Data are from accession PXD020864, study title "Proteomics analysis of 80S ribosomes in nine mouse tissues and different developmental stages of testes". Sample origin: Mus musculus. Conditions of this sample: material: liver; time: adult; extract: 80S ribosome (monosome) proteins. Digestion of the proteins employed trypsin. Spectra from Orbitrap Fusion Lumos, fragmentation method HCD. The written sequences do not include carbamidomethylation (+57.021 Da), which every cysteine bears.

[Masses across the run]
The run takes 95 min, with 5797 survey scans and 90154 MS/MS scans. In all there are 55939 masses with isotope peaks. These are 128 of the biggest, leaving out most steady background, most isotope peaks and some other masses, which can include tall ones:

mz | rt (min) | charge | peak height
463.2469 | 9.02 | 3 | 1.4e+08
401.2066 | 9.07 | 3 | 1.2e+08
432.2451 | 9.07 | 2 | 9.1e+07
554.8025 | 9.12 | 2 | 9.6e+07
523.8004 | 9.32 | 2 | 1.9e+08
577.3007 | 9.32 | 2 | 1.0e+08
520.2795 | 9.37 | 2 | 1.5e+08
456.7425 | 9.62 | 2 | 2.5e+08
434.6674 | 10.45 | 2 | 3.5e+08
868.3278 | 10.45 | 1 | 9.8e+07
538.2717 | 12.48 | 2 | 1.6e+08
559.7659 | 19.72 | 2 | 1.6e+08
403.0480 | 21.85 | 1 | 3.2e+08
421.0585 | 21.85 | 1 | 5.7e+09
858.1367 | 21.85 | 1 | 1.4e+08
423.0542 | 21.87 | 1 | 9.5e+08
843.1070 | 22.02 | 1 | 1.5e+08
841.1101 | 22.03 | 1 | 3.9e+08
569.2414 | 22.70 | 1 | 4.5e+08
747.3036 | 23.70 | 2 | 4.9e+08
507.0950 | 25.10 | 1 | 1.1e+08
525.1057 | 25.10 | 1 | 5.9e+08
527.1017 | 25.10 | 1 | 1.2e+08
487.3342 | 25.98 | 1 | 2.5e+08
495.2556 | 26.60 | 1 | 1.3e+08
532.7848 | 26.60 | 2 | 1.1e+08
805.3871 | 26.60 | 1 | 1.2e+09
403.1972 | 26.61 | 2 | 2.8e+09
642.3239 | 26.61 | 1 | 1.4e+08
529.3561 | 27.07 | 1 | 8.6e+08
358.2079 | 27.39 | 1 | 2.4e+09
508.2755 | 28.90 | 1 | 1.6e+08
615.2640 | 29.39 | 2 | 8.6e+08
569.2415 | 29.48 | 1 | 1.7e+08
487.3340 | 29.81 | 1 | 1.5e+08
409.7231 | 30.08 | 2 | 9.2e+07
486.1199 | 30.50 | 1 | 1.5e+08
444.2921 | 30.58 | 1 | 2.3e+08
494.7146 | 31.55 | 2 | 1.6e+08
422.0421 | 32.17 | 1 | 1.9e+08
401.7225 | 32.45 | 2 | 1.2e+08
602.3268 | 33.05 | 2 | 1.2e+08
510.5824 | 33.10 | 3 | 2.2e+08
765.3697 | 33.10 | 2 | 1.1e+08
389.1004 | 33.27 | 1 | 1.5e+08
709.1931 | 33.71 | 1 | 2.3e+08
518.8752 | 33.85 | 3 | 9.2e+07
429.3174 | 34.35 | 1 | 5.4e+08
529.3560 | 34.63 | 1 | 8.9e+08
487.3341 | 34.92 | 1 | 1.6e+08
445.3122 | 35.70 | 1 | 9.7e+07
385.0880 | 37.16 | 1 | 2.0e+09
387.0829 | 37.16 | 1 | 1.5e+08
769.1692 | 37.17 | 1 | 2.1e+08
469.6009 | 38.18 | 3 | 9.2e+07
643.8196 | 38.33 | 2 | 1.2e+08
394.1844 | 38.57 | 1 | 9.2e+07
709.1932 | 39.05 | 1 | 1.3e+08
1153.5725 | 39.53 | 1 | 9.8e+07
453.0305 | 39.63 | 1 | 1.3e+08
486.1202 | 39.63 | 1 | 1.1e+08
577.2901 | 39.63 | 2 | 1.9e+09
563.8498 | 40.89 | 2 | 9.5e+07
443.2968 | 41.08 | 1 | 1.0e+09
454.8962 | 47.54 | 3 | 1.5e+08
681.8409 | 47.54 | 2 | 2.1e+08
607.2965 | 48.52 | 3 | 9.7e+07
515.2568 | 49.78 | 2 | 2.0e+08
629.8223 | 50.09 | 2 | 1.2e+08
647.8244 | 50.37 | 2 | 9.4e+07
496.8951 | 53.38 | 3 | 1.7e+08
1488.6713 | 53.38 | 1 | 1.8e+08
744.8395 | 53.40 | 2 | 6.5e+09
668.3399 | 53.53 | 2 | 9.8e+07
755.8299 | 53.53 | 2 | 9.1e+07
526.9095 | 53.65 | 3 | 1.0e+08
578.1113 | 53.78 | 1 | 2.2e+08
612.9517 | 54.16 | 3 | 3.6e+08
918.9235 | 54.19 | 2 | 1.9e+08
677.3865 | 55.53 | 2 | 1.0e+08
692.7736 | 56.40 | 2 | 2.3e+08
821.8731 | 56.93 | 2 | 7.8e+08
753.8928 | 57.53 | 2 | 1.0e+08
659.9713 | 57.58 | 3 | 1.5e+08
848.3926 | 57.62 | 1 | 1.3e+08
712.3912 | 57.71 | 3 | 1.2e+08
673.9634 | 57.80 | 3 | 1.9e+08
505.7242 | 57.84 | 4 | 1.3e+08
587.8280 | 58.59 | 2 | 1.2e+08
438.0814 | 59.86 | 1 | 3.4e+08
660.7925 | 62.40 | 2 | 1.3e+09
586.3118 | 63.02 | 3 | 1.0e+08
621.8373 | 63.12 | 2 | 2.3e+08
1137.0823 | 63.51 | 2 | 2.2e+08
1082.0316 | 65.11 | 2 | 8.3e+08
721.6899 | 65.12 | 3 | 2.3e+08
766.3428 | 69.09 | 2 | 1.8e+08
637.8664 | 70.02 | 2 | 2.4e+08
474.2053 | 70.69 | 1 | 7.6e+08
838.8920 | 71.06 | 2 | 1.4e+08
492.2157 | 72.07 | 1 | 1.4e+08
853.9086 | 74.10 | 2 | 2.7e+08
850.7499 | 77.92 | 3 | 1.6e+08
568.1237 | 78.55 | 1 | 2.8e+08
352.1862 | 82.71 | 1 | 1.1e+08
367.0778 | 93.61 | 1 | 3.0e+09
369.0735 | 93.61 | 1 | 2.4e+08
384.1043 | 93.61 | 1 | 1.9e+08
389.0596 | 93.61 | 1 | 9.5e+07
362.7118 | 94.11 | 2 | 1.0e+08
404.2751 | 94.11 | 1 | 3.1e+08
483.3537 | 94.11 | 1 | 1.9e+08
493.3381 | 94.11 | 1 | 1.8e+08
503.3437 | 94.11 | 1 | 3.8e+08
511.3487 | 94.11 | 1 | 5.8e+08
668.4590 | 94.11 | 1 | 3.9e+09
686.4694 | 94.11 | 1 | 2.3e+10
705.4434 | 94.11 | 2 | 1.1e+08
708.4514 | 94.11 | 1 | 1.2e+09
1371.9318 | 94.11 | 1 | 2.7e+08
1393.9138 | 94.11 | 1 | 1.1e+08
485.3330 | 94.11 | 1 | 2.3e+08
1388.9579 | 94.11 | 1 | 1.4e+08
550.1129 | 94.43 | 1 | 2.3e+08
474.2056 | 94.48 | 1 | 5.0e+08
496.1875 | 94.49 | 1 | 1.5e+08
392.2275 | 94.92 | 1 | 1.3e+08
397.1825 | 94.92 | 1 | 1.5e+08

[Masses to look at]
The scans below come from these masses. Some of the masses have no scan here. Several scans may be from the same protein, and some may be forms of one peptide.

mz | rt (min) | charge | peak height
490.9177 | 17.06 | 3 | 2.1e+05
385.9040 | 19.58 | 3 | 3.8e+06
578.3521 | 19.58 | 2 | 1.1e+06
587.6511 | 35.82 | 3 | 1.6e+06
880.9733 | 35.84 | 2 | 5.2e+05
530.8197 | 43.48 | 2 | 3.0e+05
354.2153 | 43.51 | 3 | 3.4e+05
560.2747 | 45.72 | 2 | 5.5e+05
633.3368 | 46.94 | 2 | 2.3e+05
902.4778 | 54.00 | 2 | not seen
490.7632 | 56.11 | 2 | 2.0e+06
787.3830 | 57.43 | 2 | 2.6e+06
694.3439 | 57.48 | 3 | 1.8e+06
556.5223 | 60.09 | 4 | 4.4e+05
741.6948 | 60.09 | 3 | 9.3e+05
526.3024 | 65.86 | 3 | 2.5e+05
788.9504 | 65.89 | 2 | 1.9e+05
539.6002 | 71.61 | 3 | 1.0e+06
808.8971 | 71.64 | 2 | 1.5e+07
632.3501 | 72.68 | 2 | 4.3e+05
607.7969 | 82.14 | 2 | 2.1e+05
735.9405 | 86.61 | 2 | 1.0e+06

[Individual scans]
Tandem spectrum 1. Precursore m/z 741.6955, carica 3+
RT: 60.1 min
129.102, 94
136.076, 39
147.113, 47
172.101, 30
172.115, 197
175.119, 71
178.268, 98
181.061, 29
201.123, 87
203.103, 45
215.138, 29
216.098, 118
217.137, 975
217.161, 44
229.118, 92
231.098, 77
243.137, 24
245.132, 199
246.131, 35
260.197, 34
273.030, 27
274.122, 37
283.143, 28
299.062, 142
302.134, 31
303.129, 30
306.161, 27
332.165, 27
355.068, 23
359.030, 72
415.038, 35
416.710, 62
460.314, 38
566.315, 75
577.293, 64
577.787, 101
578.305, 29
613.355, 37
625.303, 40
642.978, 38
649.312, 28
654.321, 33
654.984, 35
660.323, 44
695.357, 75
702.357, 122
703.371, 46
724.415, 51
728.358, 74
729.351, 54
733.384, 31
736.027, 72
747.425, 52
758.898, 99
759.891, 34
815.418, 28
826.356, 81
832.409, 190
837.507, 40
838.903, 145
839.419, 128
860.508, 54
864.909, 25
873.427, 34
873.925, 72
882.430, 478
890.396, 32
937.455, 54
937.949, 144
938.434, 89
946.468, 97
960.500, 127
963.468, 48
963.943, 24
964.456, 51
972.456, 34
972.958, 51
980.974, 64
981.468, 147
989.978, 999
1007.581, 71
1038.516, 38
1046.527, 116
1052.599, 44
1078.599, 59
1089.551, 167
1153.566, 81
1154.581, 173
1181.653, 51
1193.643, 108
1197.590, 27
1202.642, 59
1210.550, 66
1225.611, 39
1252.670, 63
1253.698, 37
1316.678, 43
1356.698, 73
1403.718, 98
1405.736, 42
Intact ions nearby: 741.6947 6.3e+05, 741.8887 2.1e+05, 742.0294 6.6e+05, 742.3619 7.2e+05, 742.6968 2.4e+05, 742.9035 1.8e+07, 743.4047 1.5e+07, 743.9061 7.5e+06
Candidates:
* MISQSCLSNIEKHEFIMR (prob. 0.99)
From: Sulfotransferase 2A8 (Sult2a8, Q8BGL3)
Marked peaks: 175.119 [y1], 306.161 [y2], 566.315 [y4], 695.357 [y5], 832.409 [y6], 416.710 [y6^2], 960.500 [y7], 1089.551 [y8], 1202.642 [y9], 1316.678 [y10], 1403.718 [y11], 702.357 [y11^2], 758.898 [y12^2], 838.903 [y13^2], 882.430 [y14^2], 946.468 [y15^2], 989.978 [y16^2], 660.323 [y16^3], 1046.527 [y17^2], 245.132 [b2], 332.165 [b3], 873.427 [y14-18^2], 873.925 [y14-17^2], 937.455 [y15-18^2], 937.949 [y15-17^2], 980.974 [y16-18^2], 981.468 [y16-17^2], 217.137 [a2], 736.027 [precursor-17^3], 201.123 [IS internal], 216.098 [SQ internal], 274.122 [CL internal], 303.129 [SQS internal]

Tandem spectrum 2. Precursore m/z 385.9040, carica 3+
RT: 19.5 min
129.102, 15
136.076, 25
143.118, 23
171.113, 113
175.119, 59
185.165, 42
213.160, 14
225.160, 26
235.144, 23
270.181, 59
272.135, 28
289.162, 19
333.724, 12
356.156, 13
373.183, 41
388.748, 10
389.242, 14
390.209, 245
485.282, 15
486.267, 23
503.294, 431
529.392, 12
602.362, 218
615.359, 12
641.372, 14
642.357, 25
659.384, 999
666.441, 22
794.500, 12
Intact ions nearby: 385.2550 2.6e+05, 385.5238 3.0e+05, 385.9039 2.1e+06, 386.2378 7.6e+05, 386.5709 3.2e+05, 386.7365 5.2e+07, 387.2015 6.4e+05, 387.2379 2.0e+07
Candidates:
* VYVQHLLKR (prob. 0.90)
From: NADPH--cytochrome P450 reductase (Por, P37040)
Marked peaks: 175.119 [y1], 666.441 [y5], 333.724 [y5^2], 794.500 [y6], 389.242 [y6-17^2], 235.144 [a2], 136.076 [Imm-Y]

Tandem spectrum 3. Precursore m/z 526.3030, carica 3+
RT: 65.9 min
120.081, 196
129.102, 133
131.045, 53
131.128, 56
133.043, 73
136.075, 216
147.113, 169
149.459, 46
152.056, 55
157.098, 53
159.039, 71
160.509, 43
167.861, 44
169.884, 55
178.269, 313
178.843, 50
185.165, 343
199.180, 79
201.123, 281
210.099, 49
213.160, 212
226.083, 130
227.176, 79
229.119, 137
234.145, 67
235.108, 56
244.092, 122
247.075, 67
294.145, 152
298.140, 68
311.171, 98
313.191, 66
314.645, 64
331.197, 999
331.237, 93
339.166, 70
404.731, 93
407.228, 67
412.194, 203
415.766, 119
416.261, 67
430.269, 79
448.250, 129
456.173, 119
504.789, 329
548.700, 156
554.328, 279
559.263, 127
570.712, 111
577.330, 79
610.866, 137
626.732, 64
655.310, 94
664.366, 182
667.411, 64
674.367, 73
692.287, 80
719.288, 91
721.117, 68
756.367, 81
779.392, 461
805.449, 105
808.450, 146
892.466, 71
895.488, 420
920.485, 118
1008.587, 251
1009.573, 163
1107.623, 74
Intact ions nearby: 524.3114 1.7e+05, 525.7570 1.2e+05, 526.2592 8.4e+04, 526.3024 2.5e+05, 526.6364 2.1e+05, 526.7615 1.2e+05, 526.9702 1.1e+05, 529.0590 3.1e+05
Candidates:
* ENILVLSYEQLKK (prob. 0.99)
From: Sulfotransferase 2A8 (Sult2a8, Q8BGL3)
Marked peaks: 147.113 [y1], 808.450 [y6], 404.731 [y6^2], 895.488 [y7], 448.250 [y7^2], 1008.587 [y8], 504.789 [y8^2], 1107.623 [y9], 554.328 [y9^2], 610.866 [y10^2], 667.411 [y11^2], 244.092 [b2], 129.102 [y1-18], 226.083 [b2-18], 339.166 [b3-18], 136.075 [Imm-Y]

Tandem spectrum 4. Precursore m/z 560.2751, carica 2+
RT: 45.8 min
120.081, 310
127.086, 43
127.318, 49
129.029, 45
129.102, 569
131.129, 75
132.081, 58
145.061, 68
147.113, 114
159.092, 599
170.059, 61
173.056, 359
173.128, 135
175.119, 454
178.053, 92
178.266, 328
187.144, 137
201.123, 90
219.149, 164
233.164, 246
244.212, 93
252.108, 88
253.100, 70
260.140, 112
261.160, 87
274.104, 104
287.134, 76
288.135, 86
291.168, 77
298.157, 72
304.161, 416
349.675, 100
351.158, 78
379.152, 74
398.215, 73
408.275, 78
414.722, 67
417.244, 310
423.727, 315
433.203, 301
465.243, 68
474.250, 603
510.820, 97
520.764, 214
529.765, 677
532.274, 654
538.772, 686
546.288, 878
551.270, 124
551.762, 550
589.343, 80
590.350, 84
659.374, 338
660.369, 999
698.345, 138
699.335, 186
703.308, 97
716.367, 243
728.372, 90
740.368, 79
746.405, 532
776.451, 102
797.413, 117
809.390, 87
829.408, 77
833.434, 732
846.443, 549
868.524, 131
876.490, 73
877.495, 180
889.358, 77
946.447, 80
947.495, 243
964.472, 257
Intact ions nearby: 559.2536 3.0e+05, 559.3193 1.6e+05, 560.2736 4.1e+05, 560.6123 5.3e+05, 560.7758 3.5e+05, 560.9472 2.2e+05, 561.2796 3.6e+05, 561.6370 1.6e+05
Candidates:
* [+43.0058]-ETWKDIER (prob. 0.90)
From: Thiol S-methyltransferase TMT1B (Tmt1b, Q9DD20)
Marked peaks: 175.119 [y1], 304.161 [y2], 417.244 [y3], 532.274 [y4], 660.369 [y5], 846.443 [y6], 423.727 [y6^2], 947.495 [y7], 474.250 [y7^2], 173.056 [b1], 274.104 [b2], 703.308 [b5], 287.134 [y2-17], 829.408 [y6-17], 414.722 [y6-18^2], 465.243 [y7-18^2], 145.061 [a1], 551.270 [precursor-18^2], 551.762 [precursor-17^2], 260.140 [TW-28 internal], 288.135 [TW internal], 159.092 [Imm-W]

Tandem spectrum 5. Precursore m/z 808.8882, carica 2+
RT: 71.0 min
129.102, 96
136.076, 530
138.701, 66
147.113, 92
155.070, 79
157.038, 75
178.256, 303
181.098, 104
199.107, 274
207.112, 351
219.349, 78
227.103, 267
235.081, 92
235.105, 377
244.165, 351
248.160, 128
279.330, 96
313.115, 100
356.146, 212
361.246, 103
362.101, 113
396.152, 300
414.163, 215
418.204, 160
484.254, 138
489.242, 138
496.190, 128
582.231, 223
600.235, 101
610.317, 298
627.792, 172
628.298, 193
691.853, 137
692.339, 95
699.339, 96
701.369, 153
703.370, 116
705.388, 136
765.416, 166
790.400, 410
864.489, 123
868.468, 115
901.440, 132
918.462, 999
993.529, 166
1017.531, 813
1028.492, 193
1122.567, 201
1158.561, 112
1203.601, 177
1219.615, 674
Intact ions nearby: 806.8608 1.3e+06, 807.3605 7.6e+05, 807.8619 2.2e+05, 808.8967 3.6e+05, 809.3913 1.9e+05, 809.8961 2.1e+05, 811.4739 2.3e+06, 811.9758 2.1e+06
Candidates:
* [+43.0058]-GDPTWVQSTIANER (prob. 0.85)
From: Sulfotransferase 2A8 (Sult2a8, Q8BGL3)
Marked peaks: 418.204 [y3], 489.242 [y4], 703.370 [y6], 790.400 [y7], 918.462 [y8], 1017.531 [y9], 1203.601 [y10], 701.369 [y12^2], 313.115 [b3], 414.163 [b4], 600.235 [b5], 901.440 [y8-17], 396.152 [b4-18], 582.231 [b5-18], 484.254 [PTWV internal]

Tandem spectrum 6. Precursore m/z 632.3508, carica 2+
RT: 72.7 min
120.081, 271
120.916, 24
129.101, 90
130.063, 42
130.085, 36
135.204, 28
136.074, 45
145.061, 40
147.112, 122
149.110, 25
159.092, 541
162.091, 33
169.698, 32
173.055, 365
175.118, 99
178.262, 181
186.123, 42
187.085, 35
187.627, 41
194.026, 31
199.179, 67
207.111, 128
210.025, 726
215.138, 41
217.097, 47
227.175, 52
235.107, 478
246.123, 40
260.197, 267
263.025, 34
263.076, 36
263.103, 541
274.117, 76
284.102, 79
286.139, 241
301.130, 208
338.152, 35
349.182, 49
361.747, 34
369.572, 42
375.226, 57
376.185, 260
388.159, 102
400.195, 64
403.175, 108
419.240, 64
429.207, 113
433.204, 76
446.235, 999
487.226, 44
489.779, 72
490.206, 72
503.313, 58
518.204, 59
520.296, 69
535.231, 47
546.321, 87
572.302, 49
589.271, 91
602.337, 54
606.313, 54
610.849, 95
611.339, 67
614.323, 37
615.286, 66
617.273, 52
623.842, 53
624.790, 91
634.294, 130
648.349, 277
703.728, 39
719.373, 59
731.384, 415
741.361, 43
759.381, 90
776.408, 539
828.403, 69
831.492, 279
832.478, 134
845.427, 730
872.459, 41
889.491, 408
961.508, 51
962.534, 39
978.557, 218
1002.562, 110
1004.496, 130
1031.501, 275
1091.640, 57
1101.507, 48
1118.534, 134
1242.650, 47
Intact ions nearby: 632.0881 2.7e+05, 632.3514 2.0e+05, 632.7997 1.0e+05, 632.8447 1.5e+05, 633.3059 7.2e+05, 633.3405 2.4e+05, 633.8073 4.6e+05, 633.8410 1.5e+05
Candidates:
* [+43.0058]-ELFSQIKDLK (prob. 0.85)
From: Thiol S-methyltransferase TMT1B (Tmt1b, Q9DD20)
Marked peaks: 147.112 [y1], 260.197 [y2], 375.226 [y3], 503.313 [y4], 831.492 [y7], 978.557 [y8], 489.779 [y8^2], 1091.640 [y9], 546.321 [y9^2], 173.055 [b1], 286.139 [b2], 433.204 [b3], 889.491 [b7], 1004.496 [b8], 129.101 [y1-18], 130.085 [y1-17], 872.459 [b7-17], 145.061 [a1], 623.842 [precursor-17^2], 120.081 [Imm-F]

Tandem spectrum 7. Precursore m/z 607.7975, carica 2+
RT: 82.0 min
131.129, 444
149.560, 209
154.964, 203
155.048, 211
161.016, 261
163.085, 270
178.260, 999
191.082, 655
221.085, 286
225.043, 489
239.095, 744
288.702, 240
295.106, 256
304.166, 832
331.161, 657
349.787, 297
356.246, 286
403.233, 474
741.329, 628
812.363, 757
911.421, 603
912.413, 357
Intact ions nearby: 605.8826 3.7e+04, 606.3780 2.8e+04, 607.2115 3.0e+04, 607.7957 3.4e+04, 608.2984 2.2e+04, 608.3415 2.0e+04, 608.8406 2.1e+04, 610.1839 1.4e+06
Candidates:
* [+43.0058]-FIVAYGENMK (prob. 0.40)
From: Thiol S-methyltransferase TMT1B (Tmt1b, Q9DD20), if the peptide is right
Marked peaks: 741.329 [y6], 812.363 [y7], 911.421 [y8], 191.082 [b1], 304.166 [b2], 403.233 [b3], 163.085 [a1]

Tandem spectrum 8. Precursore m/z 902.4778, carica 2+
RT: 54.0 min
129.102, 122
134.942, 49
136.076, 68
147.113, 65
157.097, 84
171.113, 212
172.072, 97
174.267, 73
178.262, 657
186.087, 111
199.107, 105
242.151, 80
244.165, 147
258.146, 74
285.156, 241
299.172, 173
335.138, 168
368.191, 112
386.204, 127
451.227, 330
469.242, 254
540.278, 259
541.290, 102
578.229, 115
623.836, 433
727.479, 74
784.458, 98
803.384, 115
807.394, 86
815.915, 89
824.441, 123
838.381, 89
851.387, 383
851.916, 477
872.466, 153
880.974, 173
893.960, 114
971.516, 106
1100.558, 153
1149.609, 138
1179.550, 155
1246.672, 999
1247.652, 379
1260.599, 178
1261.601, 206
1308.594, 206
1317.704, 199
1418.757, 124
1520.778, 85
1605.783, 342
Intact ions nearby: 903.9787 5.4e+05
Candidates:
* [+43.0058]-IQTTAPPVKESSFVEK (prob. 0.40)
From: NADPH--cytochrome P450 reductase (Por, P37040), if the peptide is right
Marked peaks: 147.113 [y1], 1149.609 [y10], 1246.672 [y11], 623.836 [y11^2], 1317.704 [y12], 1418.757 [y13], 824.441 [y15^2], 157.097 [b1], 285.156 [b2], 386.204 [b3], 258.146 [y2-18], 807.394 [y7-18], 815.915 [y15-17^2], 368.191 [b3-18], 469.242 [b4-18], 540.278 [b5-18], 129.102 [a1], 893.960 [precursor-17^2]

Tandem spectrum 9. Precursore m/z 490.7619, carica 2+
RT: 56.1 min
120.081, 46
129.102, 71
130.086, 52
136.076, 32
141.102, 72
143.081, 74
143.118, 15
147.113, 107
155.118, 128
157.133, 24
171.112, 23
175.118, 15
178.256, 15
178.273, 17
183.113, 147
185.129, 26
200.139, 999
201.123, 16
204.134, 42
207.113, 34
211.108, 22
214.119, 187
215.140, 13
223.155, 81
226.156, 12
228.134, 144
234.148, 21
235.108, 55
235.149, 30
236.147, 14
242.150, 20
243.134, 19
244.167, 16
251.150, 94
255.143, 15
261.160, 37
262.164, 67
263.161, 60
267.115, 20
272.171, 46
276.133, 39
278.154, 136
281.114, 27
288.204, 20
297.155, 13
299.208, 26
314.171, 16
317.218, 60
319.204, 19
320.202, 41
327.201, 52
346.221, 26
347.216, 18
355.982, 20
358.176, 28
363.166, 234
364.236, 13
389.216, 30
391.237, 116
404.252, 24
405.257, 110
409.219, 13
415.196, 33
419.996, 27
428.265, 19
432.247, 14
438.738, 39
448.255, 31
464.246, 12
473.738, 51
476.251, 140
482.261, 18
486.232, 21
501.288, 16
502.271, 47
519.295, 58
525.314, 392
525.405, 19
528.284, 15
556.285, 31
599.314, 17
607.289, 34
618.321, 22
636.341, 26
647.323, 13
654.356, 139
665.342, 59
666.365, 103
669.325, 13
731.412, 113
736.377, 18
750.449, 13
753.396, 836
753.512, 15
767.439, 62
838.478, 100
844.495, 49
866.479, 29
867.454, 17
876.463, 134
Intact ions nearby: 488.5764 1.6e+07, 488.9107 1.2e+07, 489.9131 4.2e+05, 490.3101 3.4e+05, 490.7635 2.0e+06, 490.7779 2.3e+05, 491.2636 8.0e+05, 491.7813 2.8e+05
Candidates:
* NISFQIMK (prob. 0.90)
From: Sulfotransferase 2A8 (Sult2a8, Q8BGL3)
Marked peaks: 147.113 [y1], 278.154 [y2], 391.237 [y3], 519.295 [y4], 666.365 [y5], 753.396 [y6], 866.479 [y7], 228.134 [b2], 129.102 [y1-18], 130.086 [y1-17], 501.288 [y4-18], 502.271 [y4-17], 211.108 [b2-17], 297.155 [b3-18], 200.139 [a2], 183.113 [IS-18 internal], 201.123 [IS internal], 207.113 [SF-28 internal], 235.108 [SF internal], 242.150 [QI internal], 276.133 [FQ internal], 363.166 [SFQ internal], 389.216 [FQI internal], 476.251 [ISFQ internal], 120.081 [Imm-F]
Probable second peptide in the scan: HLLWDLGK, charge 2, m/z 491.28; its peaks: 204.134 [y2], 251.150 [b2], 317.218 [y3], 364.236 [b3], 432.247 [y4], 618.321 [y5], 665.342 [b5], 731.412 [y6], 844.495 [y7]

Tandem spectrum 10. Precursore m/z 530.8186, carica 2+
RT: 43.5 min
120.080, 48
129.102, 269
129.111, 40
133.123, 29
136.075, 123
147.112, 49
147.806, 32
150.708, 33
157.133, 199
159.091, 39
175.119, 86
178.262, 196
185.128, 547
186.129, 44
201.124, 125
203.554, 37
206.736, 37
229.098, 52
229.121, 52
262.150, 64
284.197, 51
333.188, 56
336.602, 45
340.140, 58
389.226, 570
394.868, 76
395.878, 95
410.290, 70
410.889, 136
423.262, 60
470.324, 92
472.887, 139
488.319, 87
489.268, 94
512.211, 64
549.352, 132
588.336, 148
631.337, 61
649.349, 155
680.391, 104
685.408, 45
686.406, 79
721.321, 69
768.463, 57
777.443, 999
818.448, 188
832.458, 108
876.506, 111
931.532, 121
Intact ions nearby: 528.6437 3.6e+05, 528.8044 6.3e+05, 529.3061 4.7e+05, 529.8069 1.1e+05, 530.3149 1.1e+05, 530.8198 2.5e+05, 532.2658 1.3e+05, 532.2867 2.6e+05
Candidates:
* ALVPMFVRK (prob. 0.98)
From: NADPH--cytochrome P450 reductase (Por, P37040)
Marked peaks: 147.112 [y1], 549.352 [y4], 680.391 [y5], 777.443 [y6], 389.226 [y6^2], 876.506 [y7], 185.128 [b2], 284.197 [b3], 129.102 [y1-18], 157.133 [a2], 229.098 [PM internal], 631.337 [PMFVR internal], 120.080 [Imm-F], 186.129 [b2 isotope]
Probable second peptide in the scan: EVMIVGVGEK, charge 2, m/z 530.79; its peaks: 489.268 [y5], 588.336 [y6], 832.458 [y8], 931.532 [y9]

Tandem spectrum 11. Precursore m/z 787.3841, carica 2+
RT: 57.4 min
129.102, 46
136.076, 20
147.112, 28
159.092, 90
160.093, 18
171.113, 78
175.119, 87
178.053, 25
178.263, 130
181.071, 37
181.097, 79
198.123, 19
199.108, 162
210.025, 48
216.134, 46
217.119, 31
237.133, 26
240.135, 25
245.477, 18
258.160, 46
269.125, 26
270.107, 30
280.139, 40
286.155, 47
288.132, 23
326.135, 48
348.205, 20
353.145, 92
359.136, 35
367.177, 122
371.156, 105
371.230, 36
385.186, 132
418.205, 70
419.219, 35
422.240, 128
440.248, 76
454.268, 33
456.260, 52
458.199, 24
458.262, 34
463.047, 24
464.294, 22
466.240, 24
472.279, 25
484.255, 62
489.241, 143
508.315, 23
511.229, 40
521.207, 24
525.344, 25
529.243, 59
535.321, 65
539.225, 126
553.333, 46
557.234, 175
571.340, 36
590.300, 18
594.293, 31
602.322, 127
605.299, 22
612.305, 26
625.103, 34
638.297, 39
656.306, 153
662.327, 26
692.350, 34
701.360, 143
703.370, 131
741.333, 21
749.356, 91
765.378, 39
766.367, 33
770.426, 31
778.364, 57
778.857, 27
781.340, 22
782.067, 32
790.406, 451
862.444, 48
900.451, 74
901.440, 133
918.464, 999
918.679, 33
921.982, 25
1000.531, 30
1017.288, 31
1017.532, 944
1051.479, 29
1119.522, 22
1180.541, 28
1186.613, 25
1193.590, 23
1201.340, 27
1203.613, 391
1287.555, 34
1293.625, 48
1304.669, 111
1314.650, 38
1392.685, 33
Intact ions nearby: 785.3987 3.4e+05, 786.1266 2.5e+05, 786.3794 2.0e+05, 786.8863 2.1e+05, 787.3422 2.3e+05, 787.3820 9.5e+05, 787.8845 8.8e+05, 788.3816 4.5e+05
Compared with scan 5, the neutral mass is about 43.01 Da lighter. Shared peaks include that scan's y3, y4, y6, y7, y8, y9, y10 and y12^2. Shifted by that mass: scan 5's b3 to 270.107, b4 to 371.156, b5 to 557.234.
Candidates:
* GDPTWVQSTIANER (prob. 0.99)
From: Sulfotransferase 2A8 (Sult2a8, Q8BGL3)
Marked peaks: 175.119 [y1], 418.205 [y3], 489.241 [y4], 602.322 [y5], 703.370 [y6], 790.406 [y7], 918.464 [y8], 1017.532 [y9], 1203.613 [y10], 1304.669 [y11], 701.360 [y12^2], 270.107 [b3], 371.156 [b4], 557.234 [b5], 656.306 [b6], 286.155 [y2-18], 900.451 [y8-18], 901.440 [y8-17], 692.350 [y12-18^2], 353.145 [b4-18], 539.225 [b5-18], 638.297 [b6-18], 529.243 [a5], 171.113 [PT-28 internal], 181.097 [PT-18 internal], 199.108 [PT internal], 288.132 [TW internal], 367.177 [PTW-18 internal], 385.186 [PTW internal], 484.255 [PTWV internal], 159.092 [Imm-W], 160.093 [Imm-W isotope]

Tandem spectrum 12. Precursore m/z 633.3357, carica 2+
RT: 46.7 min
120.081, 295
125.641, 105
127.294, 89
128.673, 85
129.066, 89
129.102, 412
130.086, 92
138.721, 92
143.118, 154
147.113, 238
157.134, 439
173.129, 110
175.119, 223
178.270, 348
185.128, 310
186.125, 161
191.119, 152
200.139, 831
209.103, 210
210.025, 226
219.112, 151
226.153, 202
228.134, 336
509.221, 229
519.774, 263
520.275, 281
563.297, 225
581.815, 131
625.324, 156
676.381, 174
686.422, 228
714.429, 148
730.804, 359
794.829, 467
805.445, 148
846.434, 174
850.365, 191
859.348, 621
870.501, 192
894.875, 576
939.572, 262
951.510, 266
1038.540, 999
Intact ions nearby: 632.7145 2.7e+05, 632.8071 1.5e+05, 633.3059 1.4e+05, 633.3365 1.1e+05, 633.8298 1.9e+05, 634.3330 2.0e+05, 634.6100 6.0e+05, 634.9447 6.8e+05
Relative to scan 9, this peptide measures about 285.15 Da heavier. Shared peaks include scan 9's b2. Shifted by that mass: scan 9's y2 to 563.297 (y4 here), y3 to 676.381 (y5 here), y5 to 951.510 (y7 here), y6 to 1038.540 (y8 here).
Candidates:
* NISFQIMKER (prob. 0.98)
From: Sulfotransferase 2A8 (Sult2a8, Q8BGL3)
Marked peaks: 175.119 [y1], 563.297 [y4], 676.381 [y5], 951.510 [y7], 1038.540 [y8], 519.774 [y8^2], 228.134 [b2], 200.139 [a2], 120.081 [Imm-F], 520.275 [y8^2 isotope]

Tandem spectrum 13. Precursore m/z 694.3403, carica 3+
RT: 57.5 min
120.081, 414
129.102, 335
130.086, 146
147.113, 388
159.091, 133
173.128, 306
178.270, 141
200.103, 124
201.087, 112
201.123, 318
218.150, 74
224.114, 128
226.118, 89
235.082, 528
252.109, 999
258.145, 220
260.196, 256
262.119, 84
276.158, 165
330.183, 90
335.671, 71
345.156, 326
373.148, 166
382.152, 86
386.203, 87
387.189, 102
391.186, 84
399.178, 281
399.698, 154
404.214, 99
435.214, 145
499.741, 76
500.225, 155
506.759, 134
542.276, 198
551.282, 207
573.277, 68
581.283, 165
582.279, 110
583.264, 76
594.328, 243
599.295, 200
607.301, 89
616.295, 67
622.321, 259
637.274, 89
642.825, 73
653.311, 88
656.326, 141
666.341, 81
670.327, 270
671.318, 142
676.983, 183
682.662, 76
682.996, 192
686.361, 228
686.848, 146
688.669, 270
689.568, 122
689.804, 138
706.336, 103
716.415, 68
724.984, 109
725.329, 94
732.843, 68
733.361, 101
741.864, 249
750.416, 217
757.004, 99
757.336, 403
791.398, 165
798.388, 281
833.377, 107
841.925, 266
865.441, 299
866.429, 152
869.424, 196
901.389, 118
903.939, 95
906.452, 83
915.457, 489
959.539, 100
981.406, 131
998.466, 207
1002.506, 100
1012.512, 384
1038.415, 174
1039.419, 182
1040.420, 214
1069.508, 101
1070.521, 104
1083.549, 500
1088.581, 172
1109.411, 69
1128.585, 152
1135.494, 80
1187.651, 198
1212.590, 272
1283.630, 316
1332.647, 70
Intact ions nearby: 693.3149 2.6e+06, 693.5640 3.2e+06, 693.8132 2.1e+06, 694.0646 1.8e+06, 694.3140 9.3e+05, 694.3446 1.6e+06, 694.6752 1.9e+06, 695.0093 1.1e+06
Candidates:
* NHFTVAQAEAFDKAFQEK (prob. 0.99)
From: Sulfotransferase 2A8 (Sult2a8, Q8BGL3)
Marked peaks: 147.113 [y1], 276.158 [y2], 404.214 [y3], 551.282 [y4], 622.321 [y5], 750.416 [y6], 865.441 [y7], 1012.512 [y8], 506.759 [y8^2], 1083.549 [y9], 542.276 [y9^2], 1212.590 [y10], 1283.630 [y11], 741.864 [y13^2], 791.398 [y14^2], 841.925 [y15^2], 915.457 [y16^2], 656.326 [y17^3], 252.109 [b2], 399.178 [b3], 500.225 [b4], 599.295 [b5], 670.327 [b6], 335.671 [b6^2], 798.388 [b7], 399.698 [b7^2], 869.424 [b8], 435.214 [b8^2], 998.466 [b9], 499.741 [b9^2], 1069.508 [b10], 129.102 [y1-18], 130.086 [y1-17], 258.145 [y2-18], 386.203 [y3-18], 387.189 [y3-17], 906.452 [y16-18^2], 235.082 [b2-17], 382.152 [b3-17], 581.283 [b5-18], 653.311 [b6-17], 391.186 [b7-17^2], 224.114 [a2], 688.669 [precursor-17^3], 173.128 [TV-28 internal], 200.103 [AQ internal], 201.087 [AE internal], 201.123 [TV internal], 120.081 [Imm-F]

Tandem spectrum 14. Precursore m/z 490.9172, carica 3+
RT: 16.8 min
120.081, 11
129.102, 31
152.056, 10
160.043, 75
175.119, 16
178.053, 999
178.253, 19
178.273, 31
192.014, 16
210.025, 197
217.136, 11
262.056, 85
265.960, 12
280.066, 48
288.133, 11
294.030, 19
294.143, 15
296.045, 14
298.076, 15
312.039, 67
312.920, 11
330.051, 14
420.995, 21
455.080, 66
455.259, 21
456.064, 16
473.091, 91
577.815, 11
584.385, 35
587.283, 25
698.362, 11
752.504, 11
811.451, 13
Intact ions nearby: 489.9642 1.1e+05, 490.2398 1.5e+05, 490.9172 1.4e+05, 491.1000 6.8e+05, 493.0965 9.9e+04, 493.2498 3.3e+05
Candidates: none found

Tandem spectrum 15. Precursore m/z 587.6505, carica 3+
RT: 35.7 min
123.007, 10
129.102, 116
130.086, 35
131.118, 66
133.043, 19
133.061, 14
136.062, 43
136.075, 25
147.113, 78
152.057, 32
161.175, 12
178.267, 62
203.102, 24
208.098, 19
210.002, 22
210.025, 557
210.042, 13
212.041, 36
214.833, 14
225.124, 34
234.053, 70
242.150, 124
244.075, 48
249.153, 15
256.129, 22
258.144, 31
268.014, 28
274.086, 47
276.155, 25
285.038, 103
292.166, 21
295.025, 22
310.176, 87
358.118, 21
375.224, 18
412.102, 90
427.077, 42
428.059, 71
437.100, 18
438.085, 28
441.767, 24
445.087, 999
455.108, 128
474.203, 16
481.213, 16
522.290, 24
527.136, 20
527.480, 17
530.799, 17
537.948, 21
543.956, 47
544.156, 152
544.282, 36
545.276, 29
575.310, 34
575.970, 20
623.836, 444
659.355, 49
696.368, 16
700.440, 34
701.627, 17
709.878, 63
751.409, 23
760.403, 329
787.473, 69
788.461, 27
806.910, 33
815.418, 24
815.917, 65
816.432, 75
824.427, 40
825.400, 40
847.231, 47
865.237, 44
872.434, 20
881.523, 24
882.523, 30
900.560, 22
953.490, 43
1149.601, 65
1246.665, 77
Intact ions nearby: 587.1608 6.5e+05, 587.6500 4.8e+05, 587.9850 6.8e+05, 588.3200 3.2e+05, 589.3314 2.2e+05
Candidates:
* IQTTAPPVKESSFVEK (prob. 0.99)
From: NADPH--cytochrome P450 reductase (Por, P37040)
Marked peaks: 147.113 [y1], 276.155 [y2], 375.224 [y3], 522.290 [y4], 825.400 [y7], 953.490 [y8], 1149.601 [y10], 575.310 [y10^2], 1246.665 [y11], 623.836 [y11^2], 659.355 [y12^2], 709.878 [y13^2], 760.403 [y14^2], 824.427 [y15^2], 242.150 [b2], 129.102 [y1-18], 130.086 [y1-17], 258.144 [y2-18], 815.418 [y15-18^2], 815.917 [y15-17^2], 225.124 [b2-17]

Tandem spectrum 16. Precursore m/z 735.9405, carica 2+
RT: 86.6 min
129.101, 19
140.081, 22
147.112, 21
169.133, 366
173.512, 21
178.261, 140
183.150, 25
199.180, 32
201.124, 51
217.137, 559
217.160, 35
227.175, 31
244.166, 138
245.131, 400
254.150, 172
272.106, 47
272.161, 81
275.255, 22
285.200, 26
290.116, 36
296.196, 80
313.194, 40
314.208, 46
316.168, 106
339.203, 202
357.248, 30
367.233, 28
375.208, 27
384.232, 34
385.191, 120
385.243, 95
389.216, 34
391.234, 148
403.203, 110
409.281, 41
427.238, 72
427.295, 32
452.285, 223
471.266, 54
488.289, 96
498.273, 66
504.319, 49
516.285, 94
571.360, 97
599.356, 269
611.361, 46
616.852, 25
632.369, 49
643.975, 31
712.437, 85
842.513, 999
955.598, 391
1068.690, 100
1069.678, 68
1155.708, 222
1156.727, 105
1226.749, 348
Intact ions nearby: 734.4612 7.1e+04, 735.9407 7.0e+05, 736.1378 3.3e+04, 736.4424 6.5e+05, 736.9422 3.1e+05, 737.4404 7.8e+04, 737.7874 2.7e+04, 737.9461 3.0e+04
Candidates:
* LMASLLPIQLFPK (prob. 0.99)
From: Sulfotransferase 2A8 (Sult2a8, Q8BGL3)
Marked peaks: 147.112 [y1], 244.166 [y2], 391.234 [y3], 504.319 [y4], 632.369 [y5], 842.513 [y7], 955.598 [y8], 1068.690 [y9], 1155.708 [y10], 1226.749 [y11], 245.131 [b2], 316.168 [b3], 403.203 [b4], 516.285 [b5], 129.101 [y1-18], 385.191 [b4-18], 498.273 [b5-18], 611.361 [b6-18], 217.137 [a2], 375.208 [a4], 488.289 [a5], 199.180 [LL-28 internal], 201.124 [SL internal], 227.175 [LL internal], 254.150 [ASL-18 internal], 272.106 [MAS-18 internal], 272.161 [ASL internal], 290.116 [MAS internal], 296.196 [SLL-18 internal], 314.208 [SLL internal], 339.203 [PIQ internal], 385.243 [ASLL internal], 389.216 [QLF internal], 452.285 [LPIQ internal], 599.356 [PIQLF internal]

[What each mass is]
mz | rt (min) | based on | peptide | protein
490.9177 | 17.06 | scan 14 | unknown | -
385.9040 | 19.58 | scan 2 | VYVQHLLKR | Por
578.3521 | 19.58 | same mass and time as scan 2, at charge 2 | VYVQHLLKR | Por
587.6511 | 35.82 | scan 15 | IQTTAPPVKESSFVEK | Por
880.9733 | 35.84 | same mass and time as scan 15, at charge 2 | IQTTAPPVKESSFVEK | Por
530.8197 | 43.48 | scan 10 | ALVPMFVRK | Por
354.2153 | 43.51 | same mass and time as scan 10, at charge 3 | ALVPMFVRK | Por
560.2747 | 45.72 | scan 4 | [+43.0058]-ETWKDIER | Tmt1b
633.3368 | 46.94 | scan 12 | NISFQIMKER | Sult2a8
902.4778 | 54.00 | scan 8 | [+43.0058]-IQTTAPPVKESSFVEK (only a guess) | Por, if the peptide is right
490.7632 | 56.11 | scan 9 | NISFQIMK | Sult2a8
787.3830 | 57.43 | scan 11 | GDPTWVQSTIANER | Sult2a8
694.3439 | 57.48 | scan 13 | NHFTVAQAEAFDKAFQEK | Sult2a8
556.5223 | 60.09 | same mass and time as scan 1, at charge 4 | MISQSCLSNIEKHEFIMR | Sult2a8
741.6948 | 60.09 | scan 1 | MISQSCLSNIEKHEFIMR | Sult2a8
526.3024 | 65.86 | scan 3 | ENILVLSYEQLKK | Sult2a8
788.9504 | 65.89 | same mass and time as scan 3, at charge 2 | ENILVLSYEQLKK | Sult2a8
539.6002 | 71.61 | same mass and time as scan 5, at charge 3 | [+43.0058]-GDPTWVQSTIANER | Sult2a8
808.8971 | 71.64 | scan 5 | [+43.0058]-GDPTWVQSTIANER | Sult2a8
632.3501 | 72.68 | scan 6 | [+43.0058]-ELFSQIKDLK | Tmt1b
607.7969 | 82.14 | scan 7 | [+43.0058]-FIVAYGENMK (only a guess) | Tmt1b, if the peptide is right
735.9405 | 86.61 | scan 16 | LMASLLPIQLFPK | Sult2a8

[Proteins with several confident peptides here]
- Scans 1, 3, 5, 9, 11, 12, 13 and 16: 7 peptides of Sulfotransferase 2A8 (Sult2a8, Q8BGL3). These scans cover residues 61-74, 95-107, 177-189, 217-244 and 253-270 of its 282 residues.
- Scans 2, 10 and 15: 3 peptides of NADPH--cytochrome P450 reductase (Por, P37040). These scans cover residues 57-72, 507-515 and 603-611 of its 678 residues. Scan 8 may belong here too.
- Scans 4 and 6: 2 peptides of Thiol S-methyltransferase TMT1B (Tmt1b, Q9DD20). These scans cover residues 57-66 and 207-214 of its 244 residues. Scan 7 may belong here too.